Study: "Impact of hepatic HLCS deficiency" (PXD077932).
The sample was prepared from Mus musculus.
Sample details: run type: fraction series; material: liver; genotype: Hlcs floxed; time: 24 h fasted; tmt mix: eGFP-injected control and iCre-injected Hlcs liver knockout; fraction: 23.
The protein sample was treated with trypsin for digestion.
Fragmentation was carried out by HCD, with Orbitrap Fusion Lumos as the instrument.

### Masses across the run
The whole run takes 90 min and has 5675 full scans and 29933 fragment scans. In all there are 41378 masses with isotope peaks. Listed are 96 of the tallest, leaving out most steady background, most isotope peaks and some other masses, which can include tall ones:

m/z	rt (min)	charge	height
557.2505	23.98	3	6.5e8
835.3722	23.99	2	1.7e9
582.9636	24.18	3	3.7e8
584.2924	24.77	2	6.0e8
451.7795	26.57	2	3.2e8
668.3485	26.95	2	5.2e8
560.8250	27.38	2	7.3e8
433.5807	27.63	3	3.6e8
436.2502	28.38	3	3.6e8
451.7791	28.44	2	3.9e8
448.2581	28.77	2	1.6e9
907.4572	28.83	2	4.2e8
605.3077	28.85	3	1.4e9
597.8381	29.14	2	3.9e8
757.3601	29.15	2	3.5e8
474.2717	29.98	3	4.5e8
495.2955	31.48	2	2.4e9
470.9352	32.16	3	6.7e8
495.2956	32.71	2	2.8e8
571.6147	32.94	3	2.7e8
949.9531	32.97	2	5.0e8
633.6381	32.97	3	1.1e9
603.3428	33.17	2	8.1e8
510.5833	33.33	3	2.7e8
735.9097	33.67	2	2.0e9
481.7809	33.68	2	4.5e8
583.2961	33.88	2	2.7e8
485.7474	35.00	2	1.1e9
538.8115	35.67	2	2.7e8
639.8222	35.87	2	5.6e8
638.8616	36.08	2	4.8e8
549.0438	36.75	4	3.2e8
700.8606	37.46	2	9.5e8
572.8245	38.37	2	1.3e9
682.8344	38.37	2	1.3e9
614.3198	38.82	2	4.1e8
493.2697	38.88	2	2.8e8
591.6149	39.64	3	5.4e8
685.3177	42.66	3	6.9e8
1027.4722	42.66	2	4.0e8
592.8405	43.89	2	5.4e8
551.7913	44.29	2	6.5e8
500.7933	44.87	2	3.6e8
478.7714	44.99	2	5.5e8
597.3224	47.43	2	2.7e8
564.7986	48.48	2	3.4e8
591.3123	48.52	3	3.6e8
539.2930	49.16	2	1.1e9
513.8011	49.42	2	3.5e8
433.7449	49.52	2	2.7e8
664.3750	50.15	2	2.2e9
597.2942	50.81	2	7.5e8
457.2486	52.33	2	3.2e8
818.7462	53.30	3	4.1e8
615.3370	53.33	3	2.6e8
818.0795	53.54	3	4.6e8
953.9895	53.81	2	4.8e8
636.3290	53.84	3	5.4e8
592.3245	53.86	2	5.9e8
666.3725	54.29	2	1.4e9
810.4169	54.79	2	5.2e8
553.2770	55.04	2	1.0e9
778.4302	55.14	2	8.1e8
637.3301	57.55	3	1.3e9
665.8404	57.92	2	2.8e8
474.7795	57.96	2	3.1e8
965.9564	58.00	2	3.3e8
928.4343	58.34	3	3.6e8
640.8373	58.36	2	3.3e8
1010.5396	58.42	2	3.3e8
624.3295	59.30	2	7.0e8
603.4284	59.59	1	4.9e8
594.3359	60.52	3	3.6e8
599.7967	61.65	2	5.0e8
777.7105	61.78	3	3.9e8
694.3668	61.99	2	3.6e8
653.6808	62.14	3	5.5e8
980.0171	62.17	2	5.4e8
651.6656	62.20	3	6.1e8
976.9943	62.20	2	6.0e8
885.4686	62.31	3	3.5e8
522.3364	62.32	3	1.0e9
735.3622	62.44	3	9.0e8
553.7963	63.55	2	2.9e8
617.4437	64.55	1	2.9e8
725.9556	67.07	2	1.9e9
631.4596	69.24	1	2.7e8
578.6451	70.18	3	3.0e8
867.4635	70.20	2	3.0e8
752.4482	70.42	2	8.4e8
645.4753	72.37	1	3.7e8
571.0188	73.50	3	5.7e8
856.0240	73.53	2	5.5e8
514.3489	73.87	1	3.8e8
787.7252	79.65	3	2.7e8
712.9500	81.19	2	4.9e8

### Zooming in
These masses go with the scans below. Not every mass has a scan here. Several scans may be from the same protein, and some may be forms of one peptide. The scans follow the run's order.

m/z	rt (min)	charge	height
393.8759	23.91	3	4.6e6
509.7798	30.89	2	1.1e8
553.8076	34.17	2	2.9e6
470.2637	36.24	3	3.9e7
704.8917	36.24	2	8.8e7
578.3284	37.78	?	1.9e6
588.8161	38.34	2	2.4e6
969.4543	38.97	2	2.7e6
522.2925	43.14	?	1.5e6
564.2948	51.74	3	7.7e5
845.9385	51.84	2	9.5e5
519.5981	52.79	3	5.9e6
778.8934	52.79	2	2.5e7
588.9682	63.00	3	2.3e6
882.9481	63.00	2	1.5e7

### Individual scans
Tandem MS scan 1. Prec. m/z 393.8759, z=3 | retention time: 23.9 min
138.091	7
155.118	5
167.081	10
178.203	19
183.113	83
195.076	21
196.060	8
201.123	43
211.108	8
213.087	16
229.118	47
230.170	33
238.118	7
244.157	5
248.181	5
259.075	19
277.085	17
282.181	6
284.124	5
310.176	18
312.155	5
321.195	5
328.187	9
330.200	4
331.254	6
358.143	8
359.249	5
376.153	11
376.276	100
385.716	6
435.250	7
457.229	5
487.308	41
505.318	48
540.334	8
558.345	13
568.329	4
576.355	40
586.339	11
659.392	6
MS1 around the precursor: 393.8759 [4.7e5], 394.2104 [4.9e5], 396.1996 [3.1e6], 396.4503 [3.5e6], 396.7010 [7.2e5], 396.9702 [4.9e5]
Proposed peptides:
* EVVEM[+15.9949]AEK[+229.1629] (confidence 99%)
Ions assigned: a2 201.12; b2-18 211.11; b2 229.12; cleaved tag 230.17; y2-18^2+ 244.16; int. EM[+15.9949]-18 259.08; int. EM[+15.9949] 277.09; b3-18 310.18; b3 328.19; int. VEM[+15.9949]-18 358.14; y1-17 359.25; int. VEM[+15.9949] 376.15; y1 376.28; b4 457.23; y2-18 487.31; y2 505.32; y3-18 558.35; y3 576.36; y4-64 659.39

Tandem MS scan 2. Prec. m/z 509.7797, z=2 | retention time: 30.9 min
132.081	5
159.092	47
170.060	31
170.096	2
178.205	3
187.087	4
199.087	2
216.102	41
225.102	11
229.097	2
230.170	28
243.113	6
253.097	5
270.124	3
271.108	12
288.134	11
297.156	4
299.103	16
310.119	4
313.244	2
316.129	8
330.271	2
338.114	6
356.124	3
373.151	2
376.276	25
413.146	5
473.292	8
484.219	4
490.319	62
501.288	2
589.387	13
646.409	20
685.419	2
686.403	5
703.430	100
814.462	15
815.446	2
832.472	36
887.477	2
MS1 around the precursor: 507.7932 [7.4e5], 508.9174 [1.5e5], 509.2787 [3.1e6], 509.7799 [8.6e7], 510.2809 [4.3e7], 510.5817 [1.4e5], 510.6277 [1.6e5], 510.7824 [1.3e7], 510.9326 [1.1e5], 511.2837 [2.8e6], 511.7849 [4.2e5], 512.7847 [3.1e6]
Proposed peptides:
* WEGGVNK[+229.1629] (confidence 99%)
Ions assigned: immonium W 159.09; cleaved tag 230.17; a2 288.13; b2 316.13; b3 373.15; y1 376.28; y2-17 473.29; y2 490.32; y3 589.39; y4 646.41; y5-17 686.40; y5 703.43; y6-18 814.46; y6-17 815.45; y6 832.47

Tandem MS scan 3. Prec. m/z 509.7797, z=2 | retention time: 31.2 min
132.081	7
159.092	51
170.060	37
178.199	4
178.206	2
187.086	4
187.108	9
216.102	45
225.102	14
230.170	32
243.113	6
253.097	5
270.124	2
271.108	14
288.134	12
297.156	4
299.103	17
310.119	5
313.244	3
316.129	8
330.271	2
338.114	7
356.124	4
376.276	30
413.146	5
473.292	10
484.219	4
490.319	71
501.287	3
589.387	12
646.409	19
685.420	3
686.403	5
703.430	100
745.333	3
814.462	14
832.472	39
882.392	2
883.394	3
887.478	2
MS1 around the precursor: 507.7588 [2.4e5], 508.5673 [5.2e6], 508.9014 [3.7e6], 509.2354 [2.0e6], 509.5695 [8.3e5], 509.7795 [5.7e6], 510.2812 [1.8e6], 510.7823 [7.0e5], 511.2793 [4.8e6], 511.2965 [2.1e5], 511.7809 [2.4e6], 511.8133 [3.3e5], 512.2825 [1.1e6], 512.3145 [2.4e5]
The same precursor as scan 2 and at about the same time. Shared peaks include scan 2's b2, y1, y2, y3, y4, y5 and y6.
Proposed peptides:
* WEGGVNK[+229.1629] (confidence 99%)
Ions assigned: immonium W 159.09; cleaved tag 230.17; a2 288.13; b2 316.13; y1 376.28; y2-17 473.29; y2 490.32; y3 589.39; y4 646.41; y5-17 686.40; y5 703.43; y6-18 814.46; y6 832.47

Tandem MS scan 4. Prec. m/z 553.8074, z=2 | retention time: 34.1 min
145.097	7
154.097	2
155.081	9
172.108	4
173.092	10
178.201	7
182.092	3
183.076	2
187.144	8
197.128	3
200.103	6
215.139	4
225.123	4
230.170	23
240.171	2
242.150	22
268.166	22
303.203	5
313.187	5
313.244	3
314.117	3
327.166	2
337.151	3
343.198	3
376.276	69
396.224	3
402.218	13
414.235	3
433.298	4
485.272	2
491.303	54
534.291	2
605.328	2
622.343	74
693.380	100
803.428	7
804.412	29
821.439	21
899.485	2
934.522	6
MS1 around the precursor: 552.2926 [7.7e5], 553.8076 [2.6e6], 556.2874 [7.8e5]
Proposed peptides:
* ATLQAMDK[+229.1629] (confidence 99%)
Ions assigned: a2 145.10; b2-18 155.08; int. QA-28 172.11; b2 173.09; int. TL-28 187.14; int. TL-18 197.13; int. QA 200.10; int. TL 215.14; cleaved tag 230.17; int. LQ 242.15; b3-18 268.17; int. LQA 313.19; int. TLQ 343.20; y1 376.28; b4-18 396.22; y5-18^2+ 402.22; b4 414.24; b5 485.27; y2 491.30; y3 622.34; y4 693.38; y5-18 803.43; y5-17 804.41; y5 821.44; y6 934.52

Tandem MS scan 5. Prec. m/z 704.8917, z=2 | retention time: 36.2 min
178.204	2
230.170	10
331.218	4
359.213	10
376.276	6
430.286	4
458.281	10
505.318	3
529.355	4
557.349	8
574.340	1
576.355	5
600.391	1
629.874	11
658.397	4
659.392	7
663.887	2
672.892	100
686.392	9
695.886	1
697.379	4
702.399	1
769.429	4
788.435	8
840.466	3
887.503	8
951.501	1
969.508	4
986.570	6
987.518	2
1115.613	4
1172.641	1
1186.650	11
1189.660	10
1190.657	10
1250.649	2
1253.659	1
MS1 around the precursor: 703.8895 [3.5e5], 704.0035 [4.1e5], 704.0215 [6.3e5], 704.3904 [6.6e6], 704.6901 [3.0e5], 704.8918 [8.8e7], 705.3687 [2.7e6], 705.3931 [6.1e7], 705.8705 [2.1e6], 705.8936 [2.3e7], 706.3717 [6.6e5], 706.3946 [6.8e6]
Compared with scan 1, the neutral mass is about 229.16 Da heavier. Recurring here: that scan's y1, y2 and y3. Moved by the same mass: scan 1's b2 to 458.28, b3 to 557.35, b4 to 686.39.
Proposed peptides:
* [+229.1629]-EVVEM[+15.9949]AEK[+229.1629] (confidence 99%)
Ions assigned: cleaved tag 230.17; a1 331.22; b1 359.21; y1 376.28; a2 430.29; b2 458.28; y2 505.32; a3 529.36; b3 557.35; y3 576.36; a4 658.40; y4-64 659.39; p-64^2+ 672.89; b4 686.39; p-18^2+ 695.89; b5-64 769.43; y5-64 788.44; b6-64 840.47; y6-64 887.50; y6 951.50; b7-64 969.51; y7-64 986.57

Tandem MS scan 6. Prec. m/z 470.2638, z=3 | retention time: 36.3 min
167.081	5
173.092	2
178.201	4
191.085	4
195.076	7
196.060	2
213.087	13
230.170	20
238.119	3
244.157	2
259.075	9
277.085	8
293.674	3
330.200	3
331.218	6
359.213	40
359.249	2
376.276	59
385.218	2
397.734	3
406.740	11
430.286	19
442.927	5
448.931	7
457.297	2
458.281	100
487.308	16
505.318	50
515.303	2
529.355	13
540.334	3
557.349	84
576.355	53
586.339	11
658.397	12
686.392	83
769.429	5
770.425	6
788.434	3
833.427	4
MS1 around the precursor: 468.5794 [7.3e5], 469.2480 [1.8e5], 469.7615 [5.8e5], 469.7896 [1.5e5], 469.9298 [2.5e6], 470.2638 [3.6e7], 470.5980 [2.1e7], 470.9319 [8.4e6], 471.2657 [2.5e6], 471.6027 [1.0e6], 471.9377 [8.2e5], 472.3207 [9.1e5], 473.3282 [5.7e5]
The same neutral mass as scan 5, in a different charge state and at about the same time. Recurring here: scan 5's b1, b2, b3, b4, y1, y2 and y3.
Proposed peptides:
* [+229.1629]-EVVEM[+15.9949]AEK[+229.1629] (confidence 99%)
Ions assigned: cleaved tag 230.17; y2-18^2+ 244.16; int. EM[+15.9949]-18 259.08; int. EM[+15.9949] 277.09; a1 331.22; b1 359.21; y1-17 359.25; y1 376.28; a2 430.29; p-64^3+ 448.93; b2 458.28; y2-18 487.31; y2 505.32; a3 529.36; b3 557.35; y3 576.36; a4 658.40; b4 686.39; b5-64 769.43; y5-64 788.43; b5 833.43

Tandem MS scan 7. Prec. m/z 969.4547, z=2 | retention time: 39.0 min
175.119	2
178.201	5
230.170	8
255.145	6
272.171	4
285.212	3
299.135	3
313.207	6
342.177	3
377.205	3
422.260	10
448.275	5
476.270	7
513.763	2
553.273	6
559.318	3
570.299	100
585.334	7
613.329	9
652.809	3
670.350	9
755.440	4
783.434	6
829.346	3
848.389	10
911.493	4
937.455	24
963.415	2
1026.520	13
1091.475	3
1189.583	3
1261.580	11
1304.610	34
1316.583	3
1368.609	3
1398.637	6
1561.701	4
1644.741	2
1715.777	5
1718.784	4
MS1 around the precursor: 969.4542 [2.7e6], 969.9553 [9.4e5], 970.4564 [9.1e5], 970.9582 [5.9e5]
Proposed peptides:
* [+229.1629]-M[+15.9949]YHGIQDYDPNSPR (confidence 99%)
Ions assigned: y1 175.12; cleaved tag 230.17; y2-17 255.15; y2 272.17; int. PNS 299.14; y3-17 342.18; b1 377.21; b2-64 476.27; y5-17 553.27; y5 570.30; b3-64 613.33; b4-64 670.35; b5-64 783.43; y7 848.39; b6-64 911.49; p-64^2+ 937.46; y8 963.42; b7-64 1026.52; y9 1091.48; b8-64 1189.58; y11 1261.58; b9-64 1304.61; b9 1368.61; y12 1398.64; y13 1561.70

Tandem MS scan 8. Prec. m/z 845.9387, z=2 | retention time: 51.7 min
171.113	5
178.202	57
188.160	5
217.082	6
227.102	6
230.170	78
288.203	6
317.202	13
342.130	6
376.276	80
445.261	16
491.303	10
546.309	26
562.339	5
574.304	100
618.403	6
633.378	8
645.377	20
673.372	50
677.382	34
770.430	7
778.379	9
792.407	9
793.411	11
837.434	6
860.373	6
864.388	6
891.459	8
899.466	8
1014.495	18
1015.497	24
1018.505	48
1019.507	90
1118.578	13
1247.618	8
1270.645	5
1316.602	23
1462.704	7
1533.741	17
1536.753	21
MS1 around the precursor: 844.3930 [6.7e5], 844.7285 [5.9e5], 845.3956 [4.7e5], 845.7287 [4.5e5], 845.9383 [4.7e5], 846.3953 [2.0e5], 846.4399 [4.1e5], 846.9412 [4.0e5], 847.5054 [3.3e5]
Proposed peptides:
* [+229.1629]-SQEVPEDWDK[+229.1629] (confidence 99%)
Ions assigned: int. PE 227.10; cleaved tag 230.17; b1 317.20; int. PED 342.13; y1 376.28; b2 445.26; y2 491.30; a3 546.31; b3 574.30; a4 645.38; b4 673.37; y3 677.38; b5 770.43; y4 792.41; b6 899.47; b7 1014.50; y6 1018.51

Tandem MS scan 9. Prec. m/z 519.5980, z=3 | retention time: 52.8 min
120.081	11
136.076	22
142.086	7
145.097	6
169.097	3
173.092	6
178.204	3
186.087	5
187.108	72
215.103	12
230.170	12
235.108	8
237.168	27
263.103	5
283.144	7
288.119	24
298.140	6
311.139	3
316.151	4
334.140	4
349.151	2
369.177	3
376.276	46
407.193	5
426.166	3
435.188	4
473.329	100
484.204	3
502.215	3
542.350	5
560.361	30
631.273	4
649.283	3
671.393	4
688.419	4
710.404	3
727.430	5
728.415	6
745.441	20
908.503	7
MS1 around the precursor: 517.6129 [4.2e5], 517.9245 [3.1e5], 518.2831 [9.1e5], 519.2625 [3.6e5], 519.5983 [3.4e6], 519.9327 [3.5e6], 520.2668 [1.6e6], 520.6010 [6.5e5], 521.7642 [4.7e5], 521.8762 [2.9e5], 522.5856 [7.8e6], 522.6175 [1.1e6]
Proposed peptides:
* DVTADFYGQSPK[+229.1629] (confidence 99%)
Ions assigned: immonium F 120.08; immonium Y 136.08; int. TA-28 145.10; int. TA 173.09; int. GQ 186.09; a2 187.11; b2 215.10; cleaved tag 230.17; int. DF-28 235.11; y2^2+ 237.17; int. DF 263.10; int. FY-28 283.14; int. TAD 288.12; b3-18 298.14; int. FY 311.14; b3 316.15; int. ADF 334.14; int. YGQ 349.15; b4-18 369.18; y1 376.28; int. DFY 426.17; int. TADF 435.19; y2 473.33; b5-18 484.20; b5 502.22; y3-18 542.35; y3 560.36; b6-18 631.27; b6 649.28; y4-17 671.39; y4 688.42; y5-18 727.43; y5-17 728.42; y5 745.44; y6 908.50

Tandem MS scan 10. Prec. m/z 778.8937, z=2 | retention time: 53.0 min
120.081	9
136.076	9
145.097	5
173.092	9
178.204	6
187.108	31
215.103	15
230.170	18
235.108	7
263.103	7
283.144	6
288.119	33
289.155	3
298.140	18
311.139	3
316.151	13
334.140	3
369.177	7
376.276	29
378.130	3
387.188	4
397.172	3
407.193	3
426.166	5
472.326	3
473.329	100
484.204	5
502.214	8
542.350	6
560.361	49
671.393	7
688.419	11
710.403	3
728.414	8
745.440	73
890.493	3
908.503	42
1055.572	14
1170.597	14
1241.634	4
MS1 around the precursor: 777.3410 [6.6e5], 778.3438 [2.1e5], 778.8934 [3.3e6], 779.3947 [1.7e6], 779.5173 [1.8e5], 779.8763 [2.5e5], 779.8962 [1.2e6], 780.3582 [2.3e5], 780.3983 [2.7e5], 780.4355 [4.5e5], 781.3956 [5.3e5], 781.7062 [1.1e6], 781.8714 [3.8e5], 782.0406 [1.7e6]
Same neutral mass as scan 9, in a different charge state and at about the same time. The peaks in common include scan 9's b3, b5, y1, y2, y3, y4, y5 and y6.
Proposed peptides:
* DVTADFYGQSPK[+229.1629] (confidence 99%)
Ions assigned: immonium F 120.08; immonium Y 136.08; int. TA-28 145.10; int. TA 173.09; a2 187.11; b2 215.10; cleaved tag 230.17; int. DF-28 235.11; int. DF 263.10; int. FY-28 283.14; int. TAD 288.12; b3-18 298.14; int. FY 311.14; b3 316.15; int. ADF 334.14; b4-18 369.18; y1 376.28; b4 387.19; int. DFY 426.17; y2 473.33; b5-18 484.20; b5 502.21; y3-18 542.35; y3 560.36; y4-17 671.39; y4 688.42; y5-17 728.41; y5 745.44; y6-18 890.49; y6 908.50; y7 1055.57; y8 1170.60; y9 1241.63

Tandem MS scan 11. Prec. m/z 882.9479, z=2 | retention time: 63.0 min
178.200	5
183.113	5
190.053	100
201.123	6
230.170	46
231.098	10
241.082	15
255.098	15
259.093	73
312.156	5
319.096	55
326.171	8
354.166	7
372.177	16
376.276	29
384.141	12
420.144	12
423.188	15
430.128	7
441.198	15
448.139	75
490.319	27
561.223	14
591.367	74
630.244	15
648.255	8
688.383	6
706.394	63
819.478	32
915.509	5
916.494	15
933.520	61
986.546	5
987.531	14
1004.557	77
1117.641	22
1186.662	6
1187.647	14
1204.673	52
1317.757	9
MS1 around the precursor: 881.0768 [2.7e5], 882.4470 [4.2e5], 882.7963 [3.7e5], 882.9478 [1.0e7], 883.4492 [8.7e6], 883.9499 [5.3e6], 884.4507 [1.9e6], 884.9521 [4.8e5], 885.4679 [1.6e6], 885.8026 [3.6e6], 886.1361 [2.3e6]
Proposed peptides:
* [+42.0106]-M[+15.9949]EEISLANLDTNK[+229.1629] (confidence 99%)
Ions assigned: int. IS-18 183.11; b1 190.05; int. IS 201.12; cleaved tag 230.17; int. EE-28 231.10; int. EE-18 241.08; b2-64 255.10; int. EE 259.09; b2 319.10; int. EEI-18 354.17; int. EEI 372.18; y1 376.28; b3-64 384.14; a3 420.14; b3-18 430.13; b3 448.14; y2 490.32; b4 561.22; y3 591.37; b5-18 630.24; b5 648.26; y4-18 688.38; y4 706.39; y5 819.48; y6-18 915.51; y6-17 916.49; y6 933.52; y7-18 986.55; y7-17 987.53; y7 1004.56; y8 1117.64; y9-18 1186.66; y9-17 1187.65; y9 1204.67; y10 1317.76

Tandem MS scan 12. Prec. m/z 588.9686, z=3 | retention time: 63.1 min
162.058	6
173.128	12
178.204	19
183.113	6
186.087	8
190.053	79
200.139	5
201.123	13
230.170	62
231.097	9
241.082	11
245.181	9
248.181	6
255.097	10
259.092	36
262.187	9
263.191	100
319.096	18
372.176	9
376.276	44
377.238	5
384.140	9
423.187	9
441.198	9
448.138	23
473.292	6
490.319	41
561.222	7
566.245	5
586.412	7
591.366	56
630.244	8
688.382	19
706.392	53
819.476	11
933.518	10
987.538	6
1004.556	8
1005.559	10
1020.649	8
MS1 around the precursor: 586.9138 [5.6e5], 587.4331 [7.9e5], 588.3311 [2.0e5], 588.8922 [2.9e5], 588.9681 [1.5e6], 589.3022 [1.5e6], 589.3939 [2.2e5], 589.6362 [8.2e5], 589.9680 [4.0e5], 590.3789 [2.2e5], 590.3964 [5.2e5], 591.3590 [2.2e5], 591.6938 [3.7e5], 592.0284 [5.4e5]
Same neutral mass as scan 11, in a different charge state and at about the same time. Recurring here: that scan's b4, y1, y2, y3, y4, y5, y6 and y7.
Proposed peptides:
* [+42.0106]-M[+15.9949]EEISLANLDTNK[+229.1629] (confidence 99%)
Ions assigned: a1 162.06; int. IS-28 173.13; int. IS-18 183.11; int. AN 186.09; b1 190.05; int. IS 201.12; cleaved tag 230.17; int. EE-28 231.10; int. EE-18 241.08; b2-64 255.10; int. EE 259.09; b2 319.10; int. EEI 372.18; y1 376.28; b3-64 384.14; b3 448.14; y2-17 473.29; y2 490.32; b4 561.22; y3 591.37; b5-18 630.24; y4-18 688.38; y4 706.39; y5 819.48; y6 933.52; y7-17 987.54; y7 1004.56

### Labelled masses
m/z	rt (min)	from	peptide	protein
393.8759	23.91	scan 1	EVVEM[+15.9949]AEK[+229.1629]	Phyh
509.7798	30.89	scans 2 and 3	WEGGVNK[+229.1629]	Phyh
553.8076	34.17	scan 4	ATLQAMDK[+229.1629]	Kyat1
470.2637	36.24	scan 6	[+229.1629]-EVVEM[+15.9949]AEK[+229.1629]	Phyh
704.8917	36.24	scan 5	[+229.1629]-EVVEM[+15.9949]AEK[+229.1629]	Phyh
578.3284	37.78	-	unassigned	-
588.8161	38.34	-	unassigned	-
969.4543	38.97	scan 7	[+229.1629]-M[+15.9949]YHGIQDYDPNSPR	Phyh
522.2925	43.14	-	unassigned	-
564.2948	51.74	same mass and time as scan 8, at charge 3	[+229.1629]-SQEVPEDWDK[+229.1629]	P4hb
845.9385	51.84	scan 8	[+229.1629]-SQEVPEDWDK[+229.1629]	P4hb
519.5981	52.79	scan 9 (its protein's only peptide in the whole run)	DVTADFYGQSPK[+229.1629]	Dpp7 (rests on one peptide)
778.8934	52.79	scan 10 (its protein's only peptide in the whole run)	DVTADFYGQSPK[+229.1629]	Dpp7 (rests on one peptide)
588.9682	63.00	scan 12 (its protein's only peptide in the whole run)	[+42.0106]-M[+15.9949]EEISLANLDTNK[+229.1629]	Atxn7l3b (rests on one peptide)
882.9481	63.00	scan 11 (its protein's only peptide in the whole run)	[+42.0106]-M[+15.9949]EEISLANLDTNK[+229.1629]	Atxn7l3b (rests on one peptide)

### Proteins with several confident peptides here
- Scans 1, 2, 3, 5, 6 and 7: 3 peptides of Phytanoyl-CoA dioxygenase, peroxisomal (Phyh, O35386). These scans cover residues 225-245 and 303-310 of its 338 residues.